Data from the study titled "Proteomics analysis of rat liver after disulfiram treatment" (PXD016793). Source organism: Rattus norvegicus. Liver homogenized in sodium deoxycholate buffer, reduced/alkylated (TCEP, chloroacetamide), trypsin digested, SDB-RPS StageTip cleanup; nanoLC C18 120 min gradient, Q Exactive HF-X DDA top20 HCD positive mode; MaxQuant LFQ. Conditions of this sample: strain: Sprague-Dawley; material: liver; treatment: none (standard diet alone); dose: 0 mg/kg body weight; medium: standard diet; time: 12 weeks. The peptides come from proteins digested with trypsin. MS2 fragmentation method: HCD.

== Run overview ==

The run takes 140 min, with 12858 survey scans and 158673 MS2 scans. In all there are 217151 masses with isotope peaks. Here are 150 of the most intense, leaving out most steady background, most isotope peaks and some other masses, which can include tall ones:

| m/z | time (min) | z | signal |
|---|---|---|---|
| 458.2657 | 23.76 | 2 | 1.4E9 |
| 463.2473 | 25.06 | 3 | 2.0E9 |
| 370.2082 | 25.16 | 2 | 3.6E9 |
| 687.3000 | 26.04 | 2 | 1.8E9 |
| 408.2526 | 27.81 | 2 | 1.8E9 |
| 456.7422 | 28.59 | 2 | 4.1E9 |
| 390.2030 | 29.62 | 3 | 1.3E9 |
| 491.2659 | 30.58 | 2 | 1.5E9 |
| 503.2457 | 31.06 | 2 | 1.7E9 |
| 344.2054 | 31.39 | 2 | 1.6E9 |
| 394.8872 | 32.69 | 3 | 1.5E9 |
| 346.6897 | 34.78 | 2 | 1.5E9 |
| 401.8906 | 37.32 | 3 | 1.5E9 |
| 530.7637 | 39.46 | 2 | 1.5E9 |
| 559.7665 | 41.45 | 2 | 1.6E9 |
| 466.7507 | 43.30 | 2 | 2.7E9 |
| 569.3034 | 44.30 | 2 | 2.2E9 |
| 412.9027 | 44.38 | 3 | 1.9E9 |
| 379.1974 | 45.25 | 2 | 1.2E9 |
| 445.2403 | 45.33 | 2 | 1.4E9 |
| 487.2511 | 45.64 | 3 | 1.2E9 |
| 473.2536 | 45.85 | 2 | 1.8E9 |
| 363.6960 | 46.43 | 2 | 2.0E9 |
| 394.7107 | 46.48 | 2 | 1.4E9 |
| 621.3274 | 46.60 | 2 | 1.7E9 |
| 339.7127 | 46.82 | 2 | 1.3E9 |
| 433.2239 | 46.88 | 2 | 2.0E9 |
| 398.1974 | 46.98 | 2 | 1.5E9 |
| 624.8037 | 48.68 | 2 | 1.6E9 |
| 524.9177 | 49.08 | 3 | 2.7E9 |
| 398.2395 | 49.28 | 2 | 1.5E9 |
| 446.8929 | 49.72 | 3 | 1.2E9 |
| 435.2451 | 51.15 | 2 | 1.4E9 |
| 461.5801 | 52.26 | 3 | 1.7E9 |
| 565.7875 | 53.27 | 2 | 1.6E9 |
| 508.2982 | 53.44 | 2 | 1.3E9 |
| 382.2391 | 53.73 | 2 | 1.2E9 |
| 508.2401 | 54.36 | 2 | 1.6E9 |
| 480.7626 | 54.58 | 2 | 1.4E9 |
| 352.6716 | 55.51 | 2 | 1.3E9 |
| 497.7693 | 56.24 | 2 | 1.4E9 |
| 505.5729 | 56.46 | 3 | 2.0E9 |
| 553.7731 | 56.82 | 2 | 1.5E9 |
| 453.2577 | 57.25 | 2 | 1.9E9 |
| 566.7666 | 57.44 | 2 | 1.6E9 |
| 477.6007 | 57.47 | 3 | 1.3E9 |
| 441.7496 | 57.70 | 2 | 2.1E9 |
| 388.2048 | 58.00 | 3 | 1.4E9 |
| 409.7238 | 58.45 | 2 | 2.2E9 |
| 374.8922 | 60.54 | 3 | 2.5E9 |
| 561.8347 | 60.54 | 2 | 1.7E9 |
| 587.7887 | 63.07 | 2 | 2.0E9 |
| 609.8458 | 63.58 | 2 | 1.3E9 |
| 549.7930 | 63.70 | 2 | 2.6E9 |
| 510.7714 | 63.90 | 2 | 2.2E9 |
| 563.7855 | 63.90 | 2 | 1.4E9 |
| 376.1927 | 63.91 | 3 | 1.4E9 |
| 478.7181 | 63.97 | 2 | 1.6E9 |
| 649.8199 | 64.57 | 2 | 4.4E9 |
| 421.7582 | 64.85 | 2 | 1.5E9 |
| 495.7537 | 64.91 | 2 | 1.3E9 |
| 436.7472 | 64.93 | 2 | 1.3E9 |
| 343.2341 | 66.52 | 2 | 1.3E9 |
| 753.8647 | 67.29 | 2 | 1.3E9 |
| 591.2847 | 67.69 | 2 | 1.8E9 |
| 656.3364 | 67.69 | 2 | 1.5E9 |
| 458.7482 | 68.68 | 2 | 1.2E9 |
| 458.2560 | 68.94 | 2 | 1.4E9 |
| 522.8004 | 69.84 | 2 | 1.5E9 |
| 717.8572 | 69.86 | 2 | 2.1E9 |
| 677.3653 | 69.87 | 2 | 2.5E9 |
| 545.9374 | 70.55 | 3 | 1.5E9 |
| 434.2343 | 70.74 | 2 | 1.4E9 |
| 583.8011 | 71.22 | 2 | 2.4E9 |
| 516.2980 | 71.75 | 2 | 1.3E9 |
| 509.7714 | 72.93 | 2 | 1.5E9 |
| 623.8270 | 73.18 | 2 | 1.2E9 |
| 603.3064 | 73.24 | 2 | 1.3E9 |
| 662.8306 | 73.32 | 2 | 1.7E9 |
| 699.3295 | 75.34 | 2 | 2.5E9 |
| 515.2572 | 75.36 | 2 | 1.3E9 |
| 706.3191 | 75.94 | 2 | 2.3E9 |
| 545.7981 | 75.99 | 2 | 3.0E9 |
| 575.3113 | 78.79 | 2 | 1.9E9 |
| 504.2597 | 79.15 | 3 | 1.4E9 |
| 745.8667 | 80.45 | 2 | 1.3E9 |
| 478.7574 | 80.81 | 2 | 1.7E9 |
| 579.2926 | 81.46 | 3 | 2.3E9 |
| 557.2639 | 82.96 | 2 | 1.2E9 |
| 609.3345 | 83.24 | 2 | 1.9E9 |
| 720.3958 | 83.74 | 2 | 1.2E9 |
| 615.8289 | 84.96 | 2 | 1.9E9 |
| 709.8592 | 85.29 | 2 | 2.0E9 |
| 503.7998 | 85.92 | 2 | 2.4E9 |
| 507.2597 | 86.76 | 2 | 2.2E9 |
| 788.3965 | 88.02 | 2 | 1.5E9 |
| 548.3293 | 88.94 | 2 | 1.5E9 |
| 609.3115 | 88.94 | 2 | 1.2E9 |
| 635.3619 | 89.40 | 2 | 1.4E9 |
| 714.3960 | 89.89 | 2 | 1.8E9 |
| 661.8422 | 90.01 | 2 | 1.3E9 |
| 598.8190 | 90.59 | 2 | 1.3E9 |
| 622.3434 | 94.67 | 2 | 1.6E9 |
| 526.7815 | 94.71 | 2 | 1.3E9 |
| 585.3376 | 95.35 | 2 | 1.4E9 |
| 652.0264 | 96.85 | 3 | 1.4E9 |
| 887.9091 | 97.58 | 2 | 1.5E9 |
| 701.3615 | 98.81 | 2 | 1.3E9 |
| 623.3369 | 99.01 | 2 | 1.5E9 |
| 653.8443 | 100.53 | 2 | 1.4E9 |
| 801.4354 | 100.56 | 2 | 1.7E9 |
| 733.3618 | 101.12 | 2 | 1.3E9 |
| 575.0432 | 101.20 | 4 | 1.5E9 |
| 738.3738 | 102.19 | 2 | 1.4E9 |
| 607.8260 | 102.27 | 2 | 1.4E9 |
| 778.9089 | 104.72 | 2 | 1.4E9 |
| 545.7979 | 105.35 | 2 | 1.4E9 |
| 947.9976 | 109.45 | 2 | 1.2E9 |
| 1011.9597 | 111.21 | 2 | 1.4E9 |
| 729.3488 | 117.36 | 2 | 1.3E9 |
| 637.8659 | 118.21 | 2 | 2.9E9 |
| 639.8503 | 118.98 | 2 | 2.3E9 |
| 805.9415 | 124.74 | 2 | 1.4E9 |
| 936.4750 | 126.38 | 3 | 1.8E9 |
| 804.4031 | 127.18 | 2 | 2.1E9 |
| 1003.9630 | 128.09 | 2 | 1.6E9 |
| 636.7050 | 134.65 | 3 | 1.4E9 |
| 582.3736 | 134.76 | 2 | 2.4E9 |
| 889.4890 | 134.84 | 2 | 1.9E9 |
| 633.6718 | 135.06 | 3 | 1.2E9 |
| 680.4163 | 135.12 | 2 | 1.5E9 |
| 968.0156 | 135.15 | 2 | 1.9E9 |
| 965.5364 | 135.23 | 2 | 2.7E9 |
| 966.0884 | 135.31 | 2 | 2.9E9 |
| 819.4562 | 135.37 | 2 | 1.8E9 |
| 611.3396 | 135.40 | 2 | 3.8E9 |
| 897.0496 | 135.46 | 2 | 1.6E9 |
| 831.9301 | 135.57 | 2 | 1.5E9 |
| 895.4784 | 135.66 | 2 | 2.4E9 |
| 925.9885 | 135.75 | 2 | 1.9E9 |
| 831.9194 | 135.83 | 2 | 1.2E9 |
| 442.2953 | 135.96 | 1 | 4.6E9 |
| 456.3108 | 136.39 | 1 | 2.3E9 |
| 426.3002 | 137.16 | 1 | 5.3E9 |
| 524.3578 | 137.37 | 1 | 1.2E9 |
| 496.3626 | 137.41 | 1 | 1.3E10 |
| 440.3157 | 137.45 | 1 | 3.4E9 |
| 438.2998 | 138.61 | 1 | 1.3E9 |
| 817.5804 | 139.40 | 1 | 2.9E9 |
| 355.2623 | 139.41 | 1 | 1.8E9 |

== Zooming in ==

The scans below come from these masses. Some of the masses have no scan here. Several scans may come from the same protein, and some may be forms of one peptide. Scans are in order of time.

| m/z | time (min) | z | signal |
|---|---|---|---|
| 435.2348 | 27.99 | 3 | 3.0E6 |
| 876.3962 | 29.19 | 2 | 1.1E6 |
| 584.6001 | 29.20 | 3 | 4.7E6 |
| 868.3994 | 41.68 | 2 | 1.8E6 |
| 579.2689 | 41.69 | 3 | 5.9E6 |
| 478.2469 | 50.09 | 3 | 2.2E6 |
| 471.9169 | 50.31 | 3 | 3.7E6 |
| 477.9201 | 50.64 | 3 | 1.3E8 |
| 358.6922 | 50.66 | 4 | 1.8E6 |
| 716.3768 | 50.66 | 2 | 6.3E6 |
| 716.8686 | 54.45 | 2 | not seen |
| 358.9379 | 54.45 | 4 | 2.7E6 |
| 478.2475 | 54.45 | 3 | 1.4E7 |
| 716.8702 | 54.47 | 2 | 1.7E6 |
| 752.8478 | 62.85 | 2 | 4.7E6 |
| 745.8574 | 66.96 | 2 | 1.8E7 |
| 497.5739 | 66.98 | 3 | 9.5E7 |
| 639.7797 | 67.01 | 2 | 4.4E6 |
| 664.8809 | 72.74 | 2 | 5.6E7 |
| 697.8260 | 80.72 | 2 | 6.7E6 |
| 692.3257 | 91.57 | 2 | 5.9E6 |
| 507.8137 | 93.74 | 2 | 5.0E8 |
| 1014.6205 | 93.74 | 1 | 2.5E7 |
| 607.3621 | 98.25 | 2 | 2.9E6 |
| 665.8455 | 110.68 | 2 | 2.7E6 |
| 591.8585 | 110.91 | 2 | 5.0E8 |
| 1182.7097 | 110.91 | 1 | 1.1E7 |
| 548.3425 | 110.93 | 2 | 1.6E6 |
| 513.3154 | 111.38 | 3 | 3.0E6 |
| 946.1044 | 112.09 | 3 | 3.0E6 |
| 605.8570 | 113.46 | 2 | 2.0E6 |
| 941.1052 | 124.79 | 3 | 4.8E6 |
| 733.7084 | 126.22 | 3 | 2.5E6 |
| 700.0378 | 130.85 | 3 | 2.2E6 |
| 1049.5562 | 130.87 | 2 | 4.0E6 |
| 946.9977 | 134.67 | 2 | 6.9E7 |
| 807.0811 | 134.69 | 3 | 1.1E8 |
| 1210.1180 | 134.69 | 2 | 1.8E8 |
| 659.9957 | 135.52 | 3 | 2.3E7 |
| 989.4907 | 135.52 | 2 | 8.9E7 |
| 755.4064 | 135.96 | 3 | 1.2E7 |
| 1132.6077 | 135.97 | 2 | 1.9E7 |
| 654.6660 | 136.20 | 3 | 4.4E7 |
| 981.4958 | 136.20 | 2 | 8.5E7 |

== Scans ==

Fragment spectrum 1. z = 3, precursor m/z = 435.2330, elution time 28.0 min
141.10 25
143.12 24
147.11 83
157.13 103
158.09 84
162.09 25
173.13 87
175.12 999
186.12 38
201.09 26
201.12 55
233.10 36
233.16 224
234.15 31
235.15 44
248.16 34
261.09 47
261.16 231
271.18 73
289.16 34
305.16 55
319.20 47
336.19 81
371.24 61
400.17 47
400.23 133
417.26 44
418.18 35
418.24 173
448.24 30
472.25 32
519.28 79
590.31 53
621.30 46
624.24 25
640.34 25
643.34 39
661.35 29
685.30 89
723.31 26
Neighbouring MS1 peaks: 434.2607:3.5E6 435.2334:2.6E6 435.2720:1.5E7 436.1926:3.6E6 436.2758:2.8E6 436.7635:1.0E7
What it could be:
#1 [+57.0215]-AVKSAEAAAEATK: 20%
#2 AVK[+57.0215]SAEAAAEATK: 15%
The fragments leave the site open.
From: Triokinase/FMN cyclase (Tkfc, Q4KLZ6), if the peptide is right
Explained peaks, assuming the first: 147.11 -> y(1), 248.16 -> y(2), 319.20 -> y(3), 448.24 -> y(4), 519.28 -> y(5), 590.31 -> y(6), 643.34 -> b(6), 661.35 -> y(7)

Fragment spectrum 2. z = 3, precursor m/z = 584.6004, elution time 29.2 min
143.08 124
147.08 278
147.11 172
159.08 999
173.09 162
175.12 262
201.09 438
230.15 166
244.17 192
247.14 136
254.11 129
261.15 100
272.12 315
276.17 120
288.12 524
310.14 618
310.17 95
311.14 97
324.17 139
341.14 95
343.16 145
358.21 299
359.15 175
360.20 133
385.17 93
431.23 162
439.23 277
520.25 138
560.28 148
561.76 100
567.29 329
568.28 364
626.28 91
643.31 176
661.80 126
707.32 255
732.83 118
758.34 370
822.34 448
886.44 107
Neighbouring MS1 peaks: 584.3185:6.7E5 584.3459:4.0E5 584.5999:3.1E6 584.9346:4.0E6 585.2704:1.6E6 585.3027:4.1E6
What it could be:
#1 SAEAAAEATKN[+0.9840]M[+15.9949]EAGAGR: 99%
From: Triokinase/FMN cyclase (Tkfc, Q4KLZ6)
Explained peaks: 159.08 -> b(2), 175.12 -> y(1), 272.12 -> y(6)-NH3++, 288.12 -> b(3), 341.14 -> b(4)-H2O, 343.16 -> int. AEAA, 359.15 -> b(4), 360.20 -> y(4), 431.23 -> y(5), 560.28 -> y(6), 561.76 -> y(11)++, 626.28 -> y(12)++, 643.31 -> y(7)-CH4SO, 661.80 -> y(13)++, 707.32 -> y(7), 732.83 -> y(15)++, 758.34 -> y(8)-CH4SO, 822.34 -> y(8), 886.44 -> y(9)-CH4SO

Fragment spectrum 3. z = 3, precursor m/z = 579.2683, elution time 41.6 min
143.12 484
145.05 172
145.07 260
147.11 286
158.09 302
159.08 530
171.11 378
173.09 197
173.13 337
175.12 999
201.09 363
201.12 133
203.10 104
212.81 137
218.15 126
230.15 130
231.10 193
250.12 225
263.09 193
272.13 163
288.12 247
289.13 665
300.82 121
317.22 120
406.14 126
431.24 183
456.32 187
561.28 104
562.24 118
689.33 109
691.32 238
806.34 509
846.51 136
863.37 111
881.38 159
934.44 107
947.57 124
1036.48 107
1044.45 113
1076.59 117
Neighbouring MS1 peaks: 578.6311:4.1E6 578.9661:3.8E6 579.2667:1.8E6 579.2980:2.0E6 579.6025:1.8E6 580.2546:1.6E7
Against scan 2, the neutral mass is about 16.00 Da lighter. Recurring here: scan 2's b(2), b(3), y(1) and y(5). Shifted by that mass: that scan's y(7) to 691.32, y(8) to 806.34.
What it could be:
#1 SAEAAAEATKN[+0.9840]MEAGAGR: 90%
From: Triokinase/FMN cyclase (Tkfc, Q4KLZ6)
Explained peaks: 158.09 -> y(1)-NH3, 159.08 -> b(2), 175.12 -> y(1), 272.13 -> y(6)-NH3++, 288.12 -> b(3), 431.24 -> y(5), 689.33 -> y(14)++, 691.32 -> y(7), 806.34 -> y(8), 934.44 -> y(9)

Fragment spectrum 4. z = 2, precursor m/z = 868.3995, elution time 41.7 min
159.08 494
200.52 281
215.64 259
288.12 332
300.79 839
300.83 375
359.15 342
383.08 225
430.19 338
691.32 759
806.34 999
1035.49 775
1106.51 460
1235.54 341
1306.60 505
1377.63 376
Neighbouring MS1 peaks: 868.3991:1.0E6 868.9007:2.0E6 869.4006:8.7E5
The same neutral mass as scan 3, in a different charge state and at about the same time. Recurring here: scan 3's b(2), b(3), y(7) and y(8).
What it could be:
#1 SAEAAAEATKN[+0.9840]MEAGAGR: 90%
From: Triokinase/FMN cyclase (Tkfc, Q4KLZ6)
Explained peaks: 159.08 -> b(2), 288.12 -> b(3), 359.15 -> b(4), 430.19 -> b(5), 691.32 -> y(7), 806.34 -> y(8), 1035.49 -> y(10), 1106.51 -> y(11), 1306.60 -> y(13), 1377.63 -> y(14)

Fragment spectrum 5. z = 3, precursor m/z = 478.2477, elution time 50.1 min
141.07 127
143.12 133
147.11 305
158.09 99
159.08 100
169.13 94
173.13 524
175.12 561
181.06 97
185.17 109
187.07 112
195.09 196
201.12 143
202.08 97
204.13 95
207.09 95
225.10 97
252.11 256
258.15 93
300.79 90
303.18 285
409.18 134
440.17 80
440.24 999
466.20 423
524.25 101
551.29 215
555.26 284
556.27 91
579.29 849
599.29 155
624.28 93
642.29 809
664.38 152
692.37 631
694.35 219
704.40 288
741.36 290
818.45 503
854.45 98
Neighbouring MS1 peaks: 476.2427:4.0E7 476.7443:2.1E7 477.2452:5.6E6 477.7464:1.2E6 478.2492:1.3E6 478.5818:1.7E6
What it could be:
#1 HGVDGILVSN[+0.9840]HGAR: 99%
From: 2-Hydroxyacid oxidase 1 (Hao1, B0BNF9)
Explained peaks: 158.09 -> y(1)-NH3, 175.12 -> y(1), 195.09 -> b(2), 303.18 -> y(3), 409.18 -> b(4), 440.24 -> y(4), 466.20 -> b(5), 551.29 -> a(6), 555.26 -> y(5), 579.29 -> b(6), 624.28 -> y(6)-H2O, 642.29 -> y(6), 664.38 -> a(7), 692.37 -> b(7), 741.36 -> y(7), 854.45 -> y(8)

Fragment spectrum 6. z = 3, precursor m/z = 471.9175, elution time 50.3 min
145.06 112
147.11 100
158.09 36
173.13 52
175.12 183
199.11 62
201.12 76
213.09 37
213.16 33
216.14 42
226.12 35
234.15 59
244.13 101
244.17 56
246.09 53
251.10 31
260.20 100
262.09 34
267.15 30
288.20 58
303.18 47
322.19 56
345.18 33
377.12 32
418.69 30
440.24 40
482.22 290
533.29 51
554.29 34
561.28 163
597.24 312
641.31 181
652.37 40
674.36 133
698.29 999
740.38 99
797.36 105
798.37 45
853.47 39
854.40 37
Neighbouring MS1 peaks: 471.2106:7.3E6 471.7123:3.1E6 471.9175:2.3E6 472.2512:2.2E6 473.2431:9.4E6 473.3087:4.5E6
Against scan 5, this peptide measures about 18.99 Da lighter. The peaks in common include that scan's y(1), y(3) and y(4).
What it could be:
#1 HGVD[-18.0106]GILVSNHGAR: 80%
From: 2-Hydroxyacid oxidase 1 (Hao1, B0BNF9), if the peptide is right
Explained peaks: 158.09 -> y(1)-NH3, 175.12 -> y(1), 303.18 -> y(3), 440.24 -> y(4), 533.29 -> a(6), 554.29 -> y(5), 561.28 -> b(6), 641.31 -> y(6), 674.36 -> b(7), 740.38 -> y(7), 853.47 -> y(8)

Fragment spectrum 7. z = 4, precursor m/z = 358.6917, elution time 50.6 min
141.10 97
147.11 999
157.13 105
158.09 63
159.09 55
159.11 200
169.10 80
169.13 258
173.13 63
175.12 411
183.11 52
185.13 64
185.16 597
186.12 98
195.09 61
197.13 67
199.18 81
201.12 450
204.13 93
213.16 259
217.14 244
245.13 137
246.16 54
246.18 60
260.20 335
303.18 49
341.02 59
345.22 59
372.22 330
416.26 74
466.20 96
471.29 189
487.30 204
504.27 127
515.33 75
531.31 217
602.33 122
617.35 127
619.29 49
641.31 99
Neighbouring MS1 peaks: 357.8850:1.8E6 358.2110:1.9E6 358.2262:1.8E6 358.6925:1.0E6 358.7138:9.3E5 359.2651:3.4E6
Relative to scan 5, this peptide measures about 0.98 Da lighter. The peaks in common include that scan's b(2), b(5), y(1) and y(3). Moved by the same mass: that scan's y(6) to 641.31.
What it could be:
#1 HGVDGILVSNHGAR: 90%
From: 2-Hydroxyacid oxidase 1 (Hao1, B0BNF9)
Explained peaks: 158.09 -> y(1)-NH3, 175.12 -> y(1), 195.09 -> b(2), 246.16 -> y(2), 303.18 -> y(3), 466.20 -> b(5), 641.31 -> y(6)

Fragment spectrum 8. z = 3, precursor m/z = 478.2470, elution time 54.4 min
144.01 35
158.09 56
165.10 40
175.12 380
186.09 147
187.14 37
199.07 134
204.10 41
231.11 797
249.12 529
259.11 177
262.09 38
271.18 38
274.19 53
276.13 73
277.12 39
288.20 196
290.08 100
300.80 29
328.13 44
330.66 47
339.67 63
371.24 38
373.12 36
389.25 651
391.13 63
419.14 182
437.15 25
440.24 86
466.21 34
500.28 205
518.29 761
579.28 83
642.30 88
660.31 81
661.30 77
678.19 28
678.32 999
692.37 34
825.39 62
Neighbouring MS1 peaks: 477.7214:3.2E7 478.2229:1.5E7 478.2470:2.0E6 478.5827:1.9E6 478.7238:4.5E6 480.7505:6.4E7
What it could be:
#1 HGVDGILVSN[+0.9840]HGAR: 45%
From: 2-Hydroxyacid oxidase 1 (Hao1, B0BNF9), if the peptide is right
Explained peaks: 158.09 -> y(1)-NH3, 175.12 -> y(1), 440.24 -> y(4), 466.21 -> b(5), 579.28 -> b(6), 642.30 -> y(6), 692.37 -> b(7)

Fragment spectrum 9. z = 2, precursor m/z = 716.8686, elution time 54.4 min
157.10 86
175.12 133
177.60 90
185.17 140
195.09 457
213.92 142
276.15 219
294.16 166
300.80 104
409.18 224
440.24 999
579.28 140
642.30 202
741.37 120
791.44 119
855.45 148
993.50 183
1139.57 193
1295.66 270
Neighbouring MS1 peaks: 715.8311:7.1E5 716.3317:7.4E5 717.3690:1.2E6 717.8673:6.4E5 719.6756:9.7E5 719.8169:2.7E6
Same neutral mass as scan 5, at another charge, but 4 min later. The peaks in common include that scan's b(2), b(4), b(6), y(1), y(4), y(6) and y(7).
What it could be:
#1 HGVDGILVSN[+0.9840]HGAR: 99%
From: 2-Hydroxyacid oxidase 1 (Hao1, B0BNF9)
Explained peaks: 157.10 -> int. GV, 175.12 -> y(1), 195.09 -> b(2), 276.15 -> b(3)-H2O, 294.16 -> b(3), 409.18 -> b(4), 440.24 -> y(4), 579.28 -> b(6), 642.30 -> y(6), 741.37 -> y(7), 791.44 -> b(8), 993.50 -> b(10), 1139.57 -> y(11), 1295.66 -> y(13)

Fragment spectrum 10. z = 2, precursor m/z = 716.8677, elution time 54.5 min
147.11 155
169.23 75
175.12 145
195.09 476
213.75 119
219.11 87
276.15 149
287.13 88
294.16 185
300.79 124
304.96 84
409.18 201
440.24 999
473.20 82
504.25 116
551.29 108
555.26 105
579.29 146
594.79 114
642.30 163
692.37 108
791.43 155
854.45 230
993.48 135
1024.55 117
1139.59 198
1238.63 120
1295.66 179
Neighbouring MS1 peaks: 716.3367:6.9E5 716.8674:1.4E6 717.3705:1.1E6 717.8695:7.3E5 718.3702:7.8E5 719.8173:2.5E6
The same neutral mass as scan 5, in a different charge state, but 4 min later. The peaks in common include that scan's b(4), b(6), b(7), y(1), y(4), y(5), y(6) and y(8).
What it could be:
#1 HGVDGILVSN[+0.9840]HGAR: 99%
From: 2-Hydroxyacid oxidase 1 (Hao1, B0BNF9)
Explained peaks: 175.12 -> y(1), 195.09 -> b(2), 276.15 -> b(3)-H2O, 294.16 -> b(3), 409.18 -> b(4), 440.24 -> y(4), 551.29 -> a(6), 555.26 -> y(5), 579.29 -> b(6), 642.30 -> y(6), 692.37 -> b(7), 791.43 -> b(8), 854.45 -> y(8), 993.48 -> b(10), 1024.55 -> y(10), 1139.59 -> y(11), 1238.63 -> y(12), 1295.66 -> y(13)

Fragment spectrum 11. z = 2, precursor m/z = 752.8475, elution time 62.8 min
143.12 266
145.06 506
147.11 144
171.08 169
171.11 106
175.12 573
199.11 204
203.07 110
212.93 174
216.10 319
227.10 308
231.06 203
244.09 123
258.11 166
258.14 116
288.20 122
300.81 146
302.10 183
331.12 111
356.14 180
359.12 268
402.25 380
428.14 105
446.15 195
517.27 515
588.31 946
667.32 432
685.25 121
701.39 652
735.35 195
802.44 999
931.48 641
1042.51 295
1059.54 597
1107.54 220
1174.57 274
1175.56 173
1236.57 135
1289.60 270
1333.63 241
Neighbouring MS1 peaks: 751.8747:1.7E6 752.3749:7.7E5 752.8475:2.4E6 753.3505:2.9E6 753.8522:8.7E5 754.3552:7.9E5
What it could be:
#1 SGAN[+0.9840]DQETLADNIR: 99%
From: 2-Hydroxyacid oxidase 1 (Hao1, B0BNF9)
Explained peaks: 145.06 -> b(2), 175.12 -> y(1), 203.07 -> int. N[+0.9840]D-CO, 216.10 -> b(3), 231.06 -> int. N[+0.9840]D, 244.09 -> int. DQ, 258.11 -> int. QE, 288.20 -> y(2), 302.10 -> int. AN[+0.9840]D, 331.12 -> b(4), 359.12 -> int. N[+0.9840]DQ, 402.25 -> y(3), 428.14 -> b(5)-H2O, 446.15 -> b(5), 517.27 -> y(4), 588.31 -> y(5), 701.39 -> y(6), 802.44 -> y(7), 931.48 -> y(8), 1042.51 -> y(9)-NH3, 1059.54 -> y(9), 1174.57 -> y(10), 1289.60 -> y(11)

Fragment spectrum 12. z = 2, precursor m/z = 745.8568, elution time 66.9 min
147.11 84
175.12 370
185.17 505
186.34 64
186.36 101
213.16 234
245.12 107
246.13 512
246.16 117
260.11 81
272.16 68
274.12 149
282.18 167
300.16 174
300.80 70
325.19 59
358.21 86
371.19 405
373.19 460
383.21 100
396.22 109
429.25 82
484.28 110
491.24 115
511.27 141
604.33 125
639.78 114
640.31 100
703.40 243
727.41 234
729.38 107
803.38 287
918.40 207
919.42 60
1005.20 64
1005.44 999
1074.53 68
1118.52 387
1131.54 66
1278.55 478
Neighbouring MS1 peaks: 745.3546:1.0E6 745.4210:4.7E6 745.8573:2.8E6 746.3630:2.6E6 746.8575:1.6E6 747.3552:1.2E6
What it could be:
#1 LVC[+57.0215]ISDYEQHAR: 99%
From: 2-Hydroxyacid oxidase 1 (Hao1, B0BNF9)
Explained peaks: 175.12 -> y(1), 185.17 -> a(2), 213.16 -> b(2), 246.13 -> int. C[+57.0215]I-CO, 246.16 -> y(2), 260.11 -> int. VC[+57.0215], 274.12 -> int. C[+57.0215]I, 373.19 -> b(3), 383.21 -> y(3), 511.27 -> y(4), 639.78 -> y(10)++, 640.31 -> y(5), 803.38 -> y(6), 918.40 -> y(7), 1005.44 -> y(8), 1118.52 -> y(9), 1278.55 -> y(10)

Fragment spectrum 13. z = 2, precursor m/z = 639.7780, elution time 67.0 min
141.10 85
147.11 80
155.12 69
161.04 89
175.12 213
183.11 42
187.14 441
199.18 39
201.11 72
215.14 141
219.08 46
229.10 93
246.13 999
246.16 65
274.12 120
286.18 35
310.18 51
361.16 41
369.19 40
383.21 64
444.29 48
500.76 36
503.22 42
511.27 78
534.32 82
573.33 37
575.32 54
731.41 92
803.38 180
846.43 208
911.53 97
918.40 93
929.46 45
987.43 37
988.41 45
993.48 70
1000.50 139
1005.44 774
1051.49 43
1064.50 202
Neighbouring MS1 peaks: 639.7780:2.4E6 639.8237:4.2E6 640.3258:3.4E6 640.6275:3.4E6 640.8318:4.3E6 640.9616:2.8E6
Against scan 12, this peptide measures about 212.16 Da lighter. Recurring here: scan 12's y(1), y(2), y(3), y(4), y(6), y(7) and y(8).
What it could be:
#1 C[+57.0215]ISDYEQHAR: 99%
From: 2-Hydroxyacid oxidase 1 (Hao1, B0BNF9)
Explained peaks: 175.12 -> y(1), 246.13 -> a(2), 246.16 -> y(2), 274.12 -> b(2), 361.16 -> b(3), 383.21 -> y(3), 503.22 -> y(8)++, 511.27 -> y(4), 803.38 -> y(6), 918.40 -> y(7), 987.43 -> y(8)-H2O, 988.41 -> y(8)-NH3, 1005.44 -> y(8)

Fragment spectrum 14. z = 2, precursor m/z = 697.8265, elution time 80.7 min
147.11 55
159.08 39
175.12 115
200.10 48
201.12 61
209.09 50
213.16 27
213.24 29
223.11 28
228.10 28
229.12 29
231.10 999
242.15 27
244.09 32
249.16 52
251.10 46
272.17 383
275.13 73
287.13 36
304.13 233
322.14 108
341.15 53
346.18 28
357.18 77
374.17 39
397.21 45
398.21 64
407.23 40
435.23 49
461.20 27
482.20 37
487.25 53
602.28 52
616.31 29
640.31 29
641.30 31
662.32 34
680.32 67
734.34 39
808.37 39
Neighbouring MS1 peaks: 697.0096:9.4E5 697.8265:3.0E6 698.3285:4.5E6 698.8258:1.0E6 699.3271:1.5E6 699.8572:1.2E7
What it could be:
#1 ASYISSAQLDQPD: 99%
From: Triokinase/FMN cyclase (Tkfc, Q4KLZ6)
Explained peaks: 159.08 -> b(2), 200.10 -> int. AQ, 201.12 -> int. IS, 223.11 -> int. SY-CO, 231.10 -> y(2), 242.15 -> int. QL, 244.09 -> int. DQ, 251.10 -> int. SY, 287.13 -> int. SAQ, 304.13 -> b(3)-H2O, 322.14 -> b(3), 341.15 -> y(3)-H2O, 357.18 -> int. QLD, 374.17 -> int. SSAQ, 407.23 -> a(4), 435.23 -> b(4), 662.32 -> b(7)-H2O, 680.32 -> b(7), 808.37 -> b(8)

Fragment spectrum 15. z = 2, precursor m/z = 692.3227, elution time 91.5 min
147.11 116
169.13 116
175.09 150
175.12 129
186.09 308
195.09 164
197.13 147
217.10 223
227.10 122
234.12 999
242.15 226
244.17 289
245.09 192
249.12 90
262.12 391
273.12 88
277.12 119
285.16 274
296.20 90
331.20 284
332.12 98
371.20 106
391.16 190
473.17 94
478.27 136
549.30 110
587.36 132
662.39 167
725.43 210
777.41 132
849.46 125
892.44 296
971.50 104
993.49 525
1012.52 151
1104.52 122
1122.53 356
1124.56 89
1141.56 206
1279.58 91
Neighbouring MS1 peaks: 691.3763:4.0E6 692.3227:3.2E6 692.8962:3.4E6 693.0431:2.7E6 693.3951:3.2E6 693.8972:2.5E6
What it could be:
#1 NFETN[+0.9840]DLAFSPK: 99%
From: 2-Hydroxyacid oxidase 1 (Hao1, B0BNF9)
Explained peaks: 147.11 -> y(1), 234.12 -> a(2), 244.17 -> y(2), 245.09 -> b(2)-NH3, 249.12 -> int. FE-CO, 262.12 -> b(2), 277.12 -> int. FE, 331.20 -> y(3), 391.16 -> b(3), 478.27 -> y(4), 549.30 -> y(5), 662.39 -> y(6), 777.41 -> y(7), 892.44 -> y(8), 993.49 -> y(9), 1104.52 -> y(10)-H2O, 1122.53 -> y(10)

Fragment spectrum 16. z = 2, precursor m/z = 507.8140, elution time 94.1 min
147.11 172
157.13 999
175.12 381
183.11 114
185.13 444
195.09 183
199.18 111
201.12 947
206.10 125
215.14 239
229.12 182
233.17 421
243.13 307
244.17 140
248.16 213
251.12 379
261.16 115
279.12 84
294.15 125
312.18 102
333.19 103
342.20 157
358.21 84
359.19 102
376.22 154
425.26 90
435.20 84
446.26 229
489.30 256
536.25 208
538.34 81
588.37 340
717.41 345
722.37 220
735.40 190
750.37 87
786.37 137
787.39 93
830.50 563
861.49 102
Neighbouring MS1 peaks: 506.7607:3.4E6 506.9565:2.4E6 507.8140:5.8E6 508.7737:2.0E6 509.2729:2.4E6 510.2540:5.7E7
What it could be:
#1 AILEVLQTK: 99%
From: Triokinase/FMN cyclase (Tkfc, Q4KLZ6)
Explained peaks: 147.11 -> y(1), 157.13 -> a(2), 185.13 -> b(2), 248.16 -> y(2), 342.20 -> int. LEV, 358.21 -> y(3)-H2O, 359.19 -> y(3)-NH3, 376.22 -> y(3), 489.30 -> y(4), 588.37 -> y(5), 717.41 -> y(6), 830.50 -> y(7)

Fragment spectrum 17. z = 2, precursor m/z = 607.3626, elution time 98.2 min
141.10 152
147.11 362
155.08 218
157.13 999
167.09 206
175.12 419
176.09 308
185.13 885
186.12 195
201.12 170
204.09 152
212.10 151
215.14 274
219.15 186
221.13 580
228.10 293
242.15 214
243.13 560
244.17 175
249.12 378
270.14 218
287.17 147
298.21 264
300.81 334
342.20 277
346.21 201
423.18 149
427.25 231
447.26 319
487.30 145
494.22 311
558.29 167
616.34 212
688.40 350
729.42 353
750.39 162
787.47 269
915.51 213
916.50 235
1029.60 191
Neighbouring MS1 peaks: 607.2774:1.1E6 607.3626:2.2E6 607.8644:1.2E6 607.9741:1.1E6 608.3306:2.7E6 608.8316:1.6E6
Compared with scan 16, the neutral mass is about 199.10 Da heavier. The peaks in common include scan 16's b(2). Moved by the same mass: scan 16's y(1) to 346.21 (y(3) here), y(2) to 447.26 (y(4) here), y(4) to 688.40 (y(6) here), y(5) to 787.47 (y(7) here), y(6) to 916.50 (y(8) here).
What it could be:
#1 AILEVLQTK[+57.0215]AA: 75%
From: Triokinase/FMN cyclase (Tkfc, Q4KLZ6), if the peptide is right
Explained peaks: 157.13 -> a(2), 185.13 -> b(2), 298.21 -> b(3), 342.20 -> int. LEV, 346.21 -> y(3), 427.25 -> b(4), 447.26 -> y(4), 558.29 -> y(5)-NH3, 688.40 -> y(6), 787.47 -> y(7), 916.50 -> y(8), 1029.60 -> y(9)

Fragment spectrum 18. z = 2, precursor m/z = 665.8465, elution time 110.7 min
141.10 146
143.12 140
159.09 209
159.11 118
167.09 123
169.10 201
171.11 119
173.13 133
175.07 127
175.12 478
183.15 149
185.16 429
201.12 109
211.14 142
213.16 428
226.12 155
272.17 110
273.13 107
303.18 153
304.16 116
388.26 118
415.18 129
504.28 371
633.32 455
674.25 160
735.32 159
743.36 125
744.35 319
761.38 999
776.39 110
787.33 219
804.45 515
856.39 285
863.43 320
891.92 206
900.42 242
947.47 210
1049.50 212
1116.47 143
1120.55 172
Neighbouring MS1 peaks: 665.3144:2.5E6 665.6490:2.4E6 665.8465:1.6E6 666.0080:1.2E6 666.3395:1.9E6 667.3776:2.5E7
What it could be:
#1 LPAWSAAMDAGLK: 85%
From: Triokinase/FMN cyclase (Tkfc, Q4KLZ6)
Explained peaks: 159.09 -> imm. W, 183.15 -> a(2), 211.14 -> b(2), 388.26 -> y(4), 776.39 -> y(8), 863.43 -> y(9), 1049.50 -> y(10), 1120.55 -> y(11)

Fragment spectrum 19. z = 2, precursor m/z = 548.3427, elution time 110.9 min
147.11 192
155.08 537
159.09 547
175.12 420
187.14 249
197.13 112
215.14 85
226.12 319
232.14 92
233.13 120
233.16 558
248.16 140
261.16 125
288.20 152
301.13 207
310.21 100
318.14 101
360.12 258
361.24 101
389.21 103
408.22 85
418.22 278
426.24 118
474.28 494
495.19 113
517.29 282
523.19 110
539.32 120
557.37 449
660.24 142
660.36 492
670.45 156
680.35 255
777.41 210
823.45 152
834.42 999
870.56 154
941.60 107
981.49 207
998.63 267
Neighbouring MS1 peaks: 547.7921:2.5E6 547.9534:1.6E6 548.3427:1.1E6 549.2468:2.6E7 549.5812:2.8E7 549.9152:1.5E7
What it could be:
#1 PGASLLPVLTK: 99%
From: Triokinase/FMN cyclase (Tkfc, Q4KLZ6)
Explained peaks: 147.11 -> y(1), 155.08 -> b(2), 226.12 -> b(3), 248.16 -> y(2), 310.21 -> int. LPV, 361.24 -> y(3), 408.22 -> b(5)-H2O, 426.24 -> b(5), 539.32 -> b(6), 557.37 -> y(5), 670.45 -> y(6), 870.56 -> y(8), 941.60 -> y(9), 998.63 -> y(10)

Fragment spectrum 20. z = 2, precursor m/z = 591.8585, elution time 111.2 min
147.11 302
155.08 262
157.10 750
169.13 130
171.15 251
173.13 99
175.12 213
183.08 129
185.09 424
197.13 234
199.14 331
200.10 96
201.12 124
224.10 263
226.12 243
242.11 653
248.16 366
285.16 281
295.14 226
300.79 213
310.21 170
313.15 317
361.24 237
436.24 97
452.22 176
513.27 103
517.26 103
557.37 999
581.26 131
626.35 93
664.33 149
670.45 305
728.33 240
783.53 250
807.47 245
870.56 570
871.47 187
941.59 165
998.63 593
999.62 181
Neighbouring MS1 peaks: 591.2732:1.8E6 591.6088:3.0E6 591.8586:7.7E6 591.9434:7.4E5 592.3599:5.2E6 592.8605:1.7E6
Relative to scan 19, the neutral mass is about 87.03 Da heavier. The two peak together, so the shorter may have broken off the longer in the ion source. Shared peaks include scan 19's y(1), y(2), y(3), y(5), y(6), y(8) and y(10). Shifted by that mass: scan 19's b(2) to 242.11 (b(3) here), b(3) to 313.15 (b(4) here), b(5) to 513.27 (b(6) here), b(6) to 626.35 (b(7) here).
What it could be:
#1 SPGASLLPVLTK: 99%
From: Triokinase/FMN cyclase (Tkfc, Q4KLZ6)
Explained peaks: 147.11 -> y(1), 155.08 -> int. PG, 157.10 -> a(2), 169.13 -> int. PV-CO, 173.13 -> int. SL-CO, 185.09 -> b(2), 197.13 -> int. PV, 201.12 -> int. SL, 224.10 -> b(3)-H2O, 226.12 -> int. PGA, 242.11 -> b(3), 248.16 -> y(2), 285.16 -> a(4), 295.14 -> b(4)-H2O, 310.21 -> int. LPV, 313.15 -> b(4), 361.24 -> y(3), 513.27 -> b(6), 557.37 -> y(5), 626.35 -> b(7), 670.45 -> y(6), 783.53 -> y(7), 870.56 -> y(8), 998.63 -> y(10)

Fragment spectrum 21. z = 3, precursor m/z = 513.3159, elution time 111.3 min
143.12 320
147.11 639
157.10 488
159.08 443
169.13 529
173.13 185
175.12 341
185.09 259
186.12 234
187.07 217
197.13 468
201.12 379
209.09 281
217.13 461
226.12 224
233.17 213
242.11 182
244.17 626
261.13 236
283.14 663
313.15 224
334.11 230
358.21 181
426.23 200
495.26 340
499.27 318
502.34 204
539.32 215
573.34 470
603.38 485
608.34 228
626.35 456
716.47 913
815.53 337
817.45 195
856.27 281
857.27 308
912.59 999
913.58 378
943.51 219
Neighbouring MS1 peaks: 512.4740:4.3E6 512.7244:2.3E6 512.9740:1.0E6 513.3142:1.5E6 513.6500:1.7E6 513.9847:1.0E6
Compared with scan 20, the neutral mass is about 355.22 Da heavier. Shared peaks include that scan's b(2), b(3), b(4), b(7) and y(1). Moved by the same mass: scan 20's y(2) to 603.38 (y(5) here), y(3) to 716.47 (y(6) here), y(5) to 912.59 (y(8) here).
What it could be:
#1 SPGASLLPVLTK[+57.0215]AVK: 70%
From: Triokinase/FMN cyclase (Tkfc, Q4KLZ6), if the peptide is right
Explained peaks: 147.11 -> y(1), 157.10 -> a(2), 185.09 -> b(2), 226.12 -> int. PGA, 242.11 -> b(3), 313.15 -> b(4), 358.21 -> int. TK[+57.0215]A, 426.23 -> int. PGASL, 495.26 -> b(6)-H2O, 502.34 -> y(4), 539.32 -> int. PGASLL, 603.38 -> y(5), 608.34 -> b(7)-H2O, 626.35 -> b(7), 716.47 -> y(6), 815.53 -> y(7), 912.59 -> y(8)

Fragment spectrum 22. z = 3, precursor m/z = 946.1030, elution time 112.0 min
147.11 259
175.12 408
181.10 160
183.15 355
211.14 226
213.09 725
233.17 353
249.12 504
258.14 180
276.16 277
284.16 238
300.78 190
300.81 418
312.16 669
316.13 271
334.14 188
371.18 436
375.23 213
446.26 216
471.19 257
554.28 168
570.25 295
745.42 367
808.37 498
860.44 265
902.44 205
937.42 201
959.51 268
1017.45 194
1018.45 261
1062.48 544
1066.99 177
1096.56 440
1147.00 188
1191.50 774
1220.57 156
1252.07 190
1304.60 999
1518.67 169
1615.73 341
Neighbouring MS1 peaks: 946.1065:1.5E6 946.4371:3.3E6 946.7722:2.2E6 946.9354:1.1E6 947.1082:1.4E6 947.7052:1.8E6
What it could be:
#1 VSM[+15.9949]PIC[+57.0215]VGATAMQC[+57.0215]M[+15.9949]AHVDGELATVR: 50%
#2 VSM[+15.9949]PIC[+57.0215]VGATAM[+15.9949]QC[+57.0215]MAHVDGELATVR: 40%
The fragments leave the site open.
From: 2-Hydroxyacid oxidase 1 (Hao1, B0BNF9)
Explained peaks, assuming the first: 175.12 -> y(1), 316.13 -> b(3)-H2O, 334.14 -> b(3), 375.23 -> y(3), 446.26 -> y(4), 745.42 -> y(7), 860.44 -> y(8), 959.51 -> y(9), 1017.45 -> y(19)++, 1066.99 -> y(20)++, 1096.56 -> y(10), 1147.00 -> y(21)++, 1252.07 -> y(23)++

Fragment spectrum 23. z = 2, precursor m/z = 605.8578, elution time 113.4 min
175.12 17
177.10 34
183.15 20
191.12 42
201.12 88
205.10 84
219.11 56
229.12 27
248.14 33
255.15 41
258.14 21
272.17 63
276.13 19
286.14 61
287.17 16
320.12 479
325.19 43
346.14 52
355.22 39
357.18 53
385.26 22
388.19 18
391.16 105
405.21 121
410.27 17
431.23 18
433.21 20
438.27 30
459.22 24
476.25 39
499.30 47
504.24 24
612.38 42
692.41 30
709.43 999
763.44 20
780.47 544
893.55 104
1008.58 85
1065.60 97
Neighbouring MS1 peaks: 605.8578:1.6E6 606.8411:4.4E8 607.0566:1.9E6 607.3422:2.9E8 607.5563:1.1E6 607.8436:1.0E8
What it could be:
#1 SPGASLLPVLTK[+27.9949]: 40%
From: Triokinase/FMN cyclase (Tkfc, Q4KLZ6), if the peptide is right
Explained peaks: 258.14 -> y(2)-H2O

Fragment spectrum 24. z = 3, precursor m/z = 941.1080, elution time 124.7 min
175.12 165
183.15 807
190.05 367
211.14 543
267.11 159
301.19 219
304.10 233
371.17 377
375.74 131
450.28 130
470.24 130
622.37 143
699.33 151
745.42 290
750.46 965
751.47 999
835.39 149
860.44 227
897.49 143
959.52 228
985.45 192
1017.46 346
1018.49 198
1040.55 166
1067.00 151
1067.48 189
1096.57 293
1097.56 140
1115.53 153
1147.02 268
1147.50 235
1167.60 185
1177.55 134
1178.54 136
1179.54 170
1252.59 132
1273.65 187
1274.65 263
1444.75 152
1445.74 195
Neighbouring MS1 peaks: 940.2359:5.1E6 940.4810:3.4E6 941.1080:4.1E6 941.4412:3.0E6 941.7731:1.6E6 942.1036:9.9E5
What it could be:
#1 VSMPIC[+57.0215]VGATAM[+15.9949]QC[+57.0215]MAHVDGELATVR isolated at M+1: 45%
#2 VSMPIC[+57.0215]VGATAMQC[+57.0215]M[+15.9949]AHVDGELATVR isolated at M+1: 45%
The fragments leave the site open.
From: 2-Hydroxyacid oxidase 1 (Hao1, B0BNF9)
Explained peaks, assuming the first: 175.12 -> y(1), 371.17 -> int. PIC[+57.0215], 470.24 -> int. PIC[+57.0215]V, 745.42 -> y(7), 860.44 -> y(8), 959.52 -> y(9), 1017.46 -> y(19)++, 1067.00 -> y(20)++, 1096.57 -> y(10), 1147.02 -> y(21)++, 1167.60 -> y(11)

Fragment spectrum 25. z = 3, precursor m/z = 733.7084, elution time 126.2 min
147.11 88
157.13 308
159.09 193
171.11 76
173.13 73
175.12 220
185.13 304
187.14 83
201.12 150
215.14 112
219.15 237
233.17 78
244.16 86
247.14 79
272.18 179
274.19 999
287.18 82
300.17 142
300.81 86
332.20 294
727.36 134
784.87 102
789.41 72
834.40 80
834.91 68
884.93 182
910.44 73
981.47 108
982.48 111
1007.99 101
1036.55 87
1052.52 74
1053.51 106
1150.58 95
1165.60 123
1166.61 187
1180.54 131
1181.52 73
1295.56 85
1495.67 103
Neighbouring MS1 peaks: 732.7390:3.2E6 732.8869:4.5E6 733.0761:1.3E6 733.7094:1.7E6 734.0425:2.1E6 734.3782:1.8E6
What it could be:
#1 AIFVTVDTPYLGN[+0.9840]RFDDVR: 75%
From: 2-Hydroxyacid oxidase 1 (Hao1, B0BNF9), if the peptide is right
Explained peaks: 157.13 -> a(2), 171.11 -> int. LG, 173.13 -> int. VT-CO, 175.12 -> y(1), 185.13 -> b(2), 201.12 -> int. VT, 219.15 -> int. FV-CO, 247.14 -> int. FV, 274.19 -> y(2), 332.20 -> b(3), 727.36 -> y(12)++, 784.87 -> y(13)++, 834.40 -> y(14)++, 884.93 -> y(15)++, 1007.99 -> y(17)++

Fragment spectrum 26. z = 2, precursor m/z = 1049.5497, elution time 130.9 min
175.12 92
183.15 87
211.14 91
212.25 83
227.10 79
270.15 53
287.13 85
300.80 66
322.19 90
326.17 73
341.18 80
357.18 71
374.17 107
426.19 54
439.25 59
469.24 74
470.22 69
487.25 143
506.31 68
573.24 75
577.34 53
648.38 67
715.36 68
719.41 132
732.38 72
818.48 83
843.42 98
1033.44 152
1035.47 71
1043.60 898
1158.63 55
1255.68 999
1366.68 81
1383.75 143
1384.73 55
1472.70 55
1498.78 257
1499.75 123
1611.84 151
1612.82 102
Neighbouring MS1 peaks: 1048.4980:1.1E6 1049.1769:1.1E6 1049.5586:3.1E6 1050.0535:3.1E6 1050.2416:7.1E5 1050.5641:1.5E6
What it could be:
#1 ISSAQLDQPDPGAVAAAAIFR: 99%
From: Triokinase/FMN cyclase (Tkfc, Q4KLZ6)
Explained peaks: 175.12 -> y(1), 270.15 -> b(3)-H2O, 287.13 -> int. SAQ, 322.19 -> y(2), 341.18 -> b(4)-H2O, 357.18 -> int. QLD, 374.17 -> int. SSAQ, 469.24 -> b(5)-H2O, 470.22 -> b(5)-NH3, 487.25 -> b(5), 506.31 -> y(4), 577.34 -> y(5), 648.38 -> y(6), 715.36 -> b(7), 719.41 -> y(7), 818.48 -> y(8), 843.42 -> b(8), 1043.60 -> y(11), 1158.63 -> y(12), 1255.68 -> y(13), 1383.75 -> y(14), 1498.78 -> y(15), 1611.84 -> y(16)

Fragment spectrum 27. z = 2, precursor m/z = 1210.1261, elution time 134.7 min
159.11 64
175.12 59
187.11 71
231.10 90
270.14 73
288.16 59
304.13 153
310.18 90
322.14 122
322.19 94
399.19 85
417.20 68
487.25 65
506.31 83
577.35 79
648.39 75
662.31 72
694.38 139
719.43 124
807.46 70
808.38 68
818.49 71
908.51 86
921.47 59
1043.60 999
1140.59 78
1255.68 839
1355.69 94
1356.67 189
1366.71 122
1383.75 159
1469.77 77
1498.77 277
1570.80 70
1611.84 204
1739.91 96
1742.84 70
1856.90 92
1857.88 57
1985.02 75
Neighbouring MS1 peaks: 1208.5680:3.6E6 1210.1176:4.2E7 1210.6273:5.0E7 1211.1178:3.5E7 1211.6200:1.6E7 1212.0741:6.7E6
Against scan 26, the neutral mass is about 321.15 Da heavier. The peaks in common include that scan's y(6), y(7), y(8), y(11), y(13), y(14), y(15) and y(16).
What it could be:
#1 ASYISSAQLDQPDPGAVAAAAIFR: 90%
From: Triokinase/FMN cyclase (Tkfc, Q4KLZ6)
Explained peaks: 175.12 -> y(1), 270.14 -> int. ISS-H2O, 288.16 -> int. ISS, 304.13 -> b(3)-H2O, 322.14 -> b(3), 322.19 -> y(2), 506.31 -> y(4), 577.35 -> y(5), 648.39 -> y(6), 662.31 -> b(7)-H2O, 719.43 -> y(7), 808.38 -> b(8), 818.49 -> y(8), 921.47 -> b(9), 1043.60 -> y(11), 1255.68 -> y(13), 1366.71 -> y(14)-NH3, 1383.75 -> y(14), 1498.77 -> y(15), 1611.84 -> y(16), 1739.91 -> y(17), 1985.02 -> y(20)

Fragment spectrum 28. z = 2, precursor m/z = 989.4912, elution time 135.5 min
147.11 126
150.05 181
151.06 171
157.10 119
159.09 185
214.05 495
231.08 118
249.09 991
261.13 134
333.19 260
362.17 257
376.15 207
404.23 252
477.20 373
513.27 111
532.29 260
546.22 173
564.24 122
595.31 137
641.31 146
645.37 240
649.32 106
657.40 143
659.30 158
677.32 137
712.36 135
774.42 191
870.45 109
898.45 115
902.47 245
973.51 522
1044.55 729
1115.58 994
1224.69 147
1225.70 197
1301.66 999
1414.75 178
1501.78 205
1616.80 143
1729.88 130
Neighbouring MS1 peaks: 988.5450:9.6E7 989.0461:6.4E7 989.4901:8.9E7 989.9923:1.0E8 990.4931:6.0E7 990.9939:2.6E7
What it could be:
#1 TM[+15.9949]LDSLWAAAQELQAWK: 99%
From: Triokinase/FMN cyclase (Tkfc, Q4KLZ6)
Explained peaks: 147.11 -> y(1), 159.09 -> imm. W, 231.08 -> b(2)-H2O, 249.09 -> b(2), 261.13 -> int. M[+15.9949]L, 333.19 -> y(2), 362.17 -> b(3), 376.15 -> int. M[+15.9949]LD, 404.23 -> y(3), 477.20 -> b(4), 532.29 -> y(4), 546.22 -> b(5)-H2O, 564.24 -> b(5), 645.37 -> y(5), 649.32 -> a(6), 659.30 -> b(6)-H2O, 677.32 -> b(6), 774.42 -> y(6), 902.47 -> y(7), 973.51 -> y(8), 1044.55 -> y(9), 1115.58 -> y(10), 1301.66 -> y(11), 1414.75 -> y(12), 1501.78 -> y(13), 1616.80 -> y(14), 1729.88 -> y(15)

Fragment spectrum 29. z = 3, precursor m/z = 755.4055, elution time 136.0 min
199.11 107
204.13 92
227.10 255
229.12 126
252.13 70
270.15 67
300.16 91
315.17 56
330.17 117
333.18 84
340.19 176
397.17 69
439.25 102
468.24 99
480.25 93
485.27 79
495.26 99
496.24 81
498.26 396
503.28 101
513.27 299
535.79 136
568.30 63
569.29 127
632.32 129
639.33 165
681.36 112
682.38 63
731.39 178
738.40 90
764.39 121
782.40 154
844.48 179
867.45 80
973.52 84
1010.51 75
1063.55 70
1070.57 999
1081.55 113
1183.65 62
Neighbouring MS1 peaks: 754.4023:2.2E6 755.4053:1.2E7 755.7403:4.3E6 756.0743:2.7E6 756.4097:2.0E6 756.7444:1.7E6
What it could be:
#1 QLDGVPATIDALPEIVEAVEGK: 99%
From: 2-Hydroxyacid oxidase 1 (Hao1, B0BNF9)
Explained peaks: 199.11 -> int. PE-CO, 204.13 -> y(2), 227.10 -> int. PE, 229.12 -> int. LD, 252.13 -> int. PAT-H2O, 270.15 -> int. PAT, 300.16 -> int. IDA, 315.17 -> y(3)-H2O, 330.17 -> int. TID, 333.18 -> y(3), 340.19 -> int. LPE, 397.17 -> b(4)-NH3, 439.25 -> int. PEIV, 485.27 -> y(5)-H2O, 495.26 -> b(5)-H2O, 496.24 -> b(5)-NH3, 498.26 -> int. PATID, 503.28 -> y(5), 513.27 -> b(5), 535.79 -> y(10)++, 568.30 -> int. PEIVE, 569.29 -> int. PATIDA, 632.32 -> y(6), 639.33 -> int. PEIVEA, 681.36 -> b(7), 731.39 -> y(7), 764.39 -> b(8)-H2O, 782.40 -> b(8), 844.48 -> y(8), 973.52 -> y(9), 1010.51 -> b(10), 1063.55 -> b(11)-H2O, 1070.57 -> y(10), 1081.55 -> b(11), 1183.65 -> y(11)

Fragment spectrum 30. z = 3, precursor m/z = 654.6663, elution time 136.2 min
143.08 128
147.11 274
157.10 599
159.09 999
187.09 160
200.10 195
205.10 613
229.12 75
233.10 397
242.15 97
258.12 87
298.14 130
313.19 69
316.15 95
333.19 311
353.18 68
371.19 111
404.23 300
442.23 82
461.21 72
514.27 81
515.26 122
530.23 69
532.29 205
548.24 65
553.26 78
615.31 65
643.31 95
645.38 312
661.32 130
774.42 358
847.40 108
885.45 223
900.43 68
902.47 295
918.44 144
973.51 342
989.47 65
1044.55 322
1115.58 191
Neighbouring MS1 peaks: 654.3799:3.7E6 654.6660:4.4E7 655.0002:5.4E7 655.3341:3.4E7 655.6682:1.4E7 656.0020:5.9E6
Relative to scan 28, the neutral mass is about 15.99 Da lighter. Shared peaks include scan 28's y(3), y(4), y(5), y(6), y(7), y(8), y(9) and y(10). Moved by the same mass: scan 28's b(2) to 233.10, b(4) to 461.21, b(5) to 548.24, b(6) to 661.32.
What it could be:
#1 TMLDSLWAAAQELQAWK: 99%
From: Triokinase/FMN cyclase (Tkfc, Q4KLZ6)
Explained peaks: 143.08 -> int. AA, 147.11 -> y(1), 159.09 -> imm. W, 200.10 -> int. AQ, 205.10 -> a(2), 229.12 -> int. LD, 233.10 -> b(2), 242.15 -> int. LQ, 258.12 -> int. WA, 298.14 -> int. LDS-H2O, 313.19 -> int. LQA, 316.15 -> int. LDS, 333.19 -> y(2), 353.18 -> int. QEL-H2O, 371.19 -> int. QEL, 404.23 -> y(3), 442.23 -> int. AQEL, 461.21 -> b(4), 514.27 -> y(9)-NH3++, 515.26 -> y(4)-NH3, 530.23 -> b(5)-H2O, 532.29 -> y(4), 548.24 -> b(5), 643.31 -> b(6)-H2O, 645.38 -> y(5), 661.32 -> b(6), 774.42 -> y(6), 847.40 -> b(7), 885.45 -> y(7)-NH3, 900.43 -> b(8)-H2O, 902.47 -> y(7), 918.44 -> b(8), 973.51 -> y(8), 989.47 -> b(9), 1044.55 -> y(9), 1115.58 -> y(10)

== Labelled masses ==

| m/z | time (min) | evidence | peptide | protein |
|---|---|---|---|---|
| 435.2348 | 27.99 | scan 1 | [+57.0215]-AVKSAEAAAEATK (only a guess) | Tkfc, if the peptide is right |
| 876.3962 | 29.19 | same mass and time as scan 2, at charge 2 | SAEAAAEATKN[+0.9840]M[+15.9949]EAGAGR | Tkfc |
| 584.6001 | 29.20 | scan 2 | SAEAAAEATKN[+0.9840]M[+15.9949]EAGAGR | Tkfc |
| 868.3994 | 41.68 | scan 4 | SAEAAAEATKN[+0.9840]MEAGAGR | Tkfc |
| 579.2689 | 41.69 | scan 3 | SAEAAAEATKN[+0.9840]MEAGAGR | Tkfc |
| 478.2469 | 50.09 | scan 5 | HGVDGILVSN[+0.9840]HGAR | Hao1 |
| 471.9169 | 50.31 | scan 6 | HGVD[-18.0106]GILVSNHGAR (uncertain) | Hao1, if the peptide is right |
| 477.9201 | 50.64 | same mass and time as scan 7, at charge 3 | HGVDGILVSNHGAR | Hao1 |
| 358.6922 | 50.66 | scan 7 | HGVDGILVSNHGAR | Hao1 |
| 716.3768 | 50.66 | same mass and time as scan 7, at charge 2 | HGVDGILVSNHGAR | Hao1 |
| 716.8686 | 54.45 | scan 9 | HGVDGILVSN[+0.9840]HGAR | Hao1 |
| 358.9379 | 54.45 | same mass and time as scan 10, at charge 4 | HGVDGILVSN[+0.9840]HGAR | Hao1 |
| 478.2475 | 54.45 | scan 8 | HGVDGILVSN[+0.9840]HGAR (only a guess) | Hao1, if the peptide is right |
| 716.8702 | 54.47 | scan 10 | HGVDGILVSN[+0.9840]HGAR | Hao1 |
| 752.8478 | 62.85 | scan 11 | SGAN[+0.9840]DQETLADNIR | Hao1 |
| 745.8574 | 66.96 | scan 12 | LVC[+57.0215]ISDYEQHAR | Hao1 |
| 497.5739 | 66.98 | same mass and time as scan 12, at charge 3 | LVC[+57.0215]ISDYEQHAR | Hao1 |
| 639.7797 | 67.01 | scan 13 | C[+57.0215]ISDYEQHAR | Hao1 |
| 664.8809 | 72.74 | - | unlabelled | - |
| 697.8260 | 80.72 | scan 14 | ASYISSAQLDQPD | Tkfc |
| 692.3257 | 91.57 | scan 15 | NFETN[+0.9840]DLAFSPK | Hao1 |
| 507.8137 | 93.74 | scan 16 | AILEVLQTK | Tkfc |
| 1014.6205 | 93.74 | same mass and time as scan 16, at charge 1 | AILEVLQTK | Tkfc |
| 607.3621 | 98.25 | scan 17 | AILEVLQTK[+57.0215]AA (uncertain) | Tkfc, if the peptide is right |
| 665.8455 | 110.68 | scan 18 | LPAWSAAMDAGLK | Tkfc |
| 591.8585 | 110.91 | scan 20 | SPGASLLPVLTK | Tkfc |
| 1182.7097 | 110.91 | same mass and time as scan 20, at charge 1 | SPGASLLPVLTK | Tkfc |
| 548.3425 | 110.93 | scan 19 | PGASLLPVLTK | Tkfc |
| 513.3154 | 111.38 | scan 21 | SPGASLLPVLTK[+57.0215]AVK (uncertain) | Tkfc, if the peptide is right |
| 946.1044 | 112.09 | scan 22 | VSM[+15.9949]PIC[+57.0215]VGATAMQC[+57.0215]M[+15.9949]AHVDGELATVR (site uncertain) | Hao1 |
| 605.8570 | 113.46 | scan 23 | SPGASLLPVLTK[+27.9949] (only a guess) | Tkfc, if the peptide is right |
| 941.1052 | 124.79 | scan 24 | VSMPIC[+57.0215]VGATAM[+15.9949]QC[+57.0215]MAHVDGELATVR isolated at M+1 (site uncertain) | Hao1 |
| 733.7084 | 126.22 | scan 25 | AIFVTVDTPYLGN[+0.9840]RFDDVR (uncertain) | Hao1, if the peptide is right |
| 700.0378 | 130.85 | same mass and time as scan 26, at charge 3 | ISSAQLDQPDPGAVAAAAIFR | Tkfc |
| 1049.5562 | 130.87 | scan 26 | ISSAQLDQPDPGAVAAAAIFR | Tkfc |
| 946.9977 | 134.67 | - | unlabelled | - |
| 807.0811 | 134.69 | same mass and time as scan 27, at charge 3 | ASYISSAQLDQPDPGAVAAAAIFR | Tkfc |
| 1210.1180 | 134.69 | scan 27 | ASYISSAQLDQPDPGAVAAAAIFR | Tkfc |
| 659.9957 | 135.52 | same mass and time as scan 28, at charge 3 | TM[+15.9949]LDSLWAAAQELQAWK | Tkfc |
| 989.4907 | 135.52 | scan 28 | TM[+15.9949]LDSLWAAAQELQAWK | Tkfc |
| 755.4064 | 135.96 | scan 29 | QLDGVPATIDALPEIVEAVEGK | Hao1 |
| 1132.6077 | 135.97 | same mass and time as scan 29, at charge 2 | QLDGVPATIDALPEIVEAVEGK | Hao1 |
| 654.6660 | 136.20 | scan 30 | TMLDSLWAAAQELQAWK | Tkfc |
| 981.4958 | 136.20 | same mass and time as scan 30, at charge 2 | TMLDSLWAAAQELQAWK | Tkfc |

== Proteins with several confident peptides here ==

- Scans 2, 3, 4, 14, 16, 18, 19, 20, 26, 27, 28 and 30: 9 peptides of Triokinase/FMN cyclase (Tkfc, Q4KLZ6). These scans cover residues 468-480, 494-522 and 526-576 of its 578 residues. Scans 1, 17, 21 and 23 may belong here too.
- Scans 5, 7, 9, 10, 11, 12, 13, 15, 22, 24 and 29: 7 peptides of 2-Hydroxyacid oxidase 1 (Hao1, B0BNF9). These scans cover residues 5-16, 29-42, 71-96, 185-196 and 250-285 of its 370 residues. Scans 6, 8 and 25 may belong here too.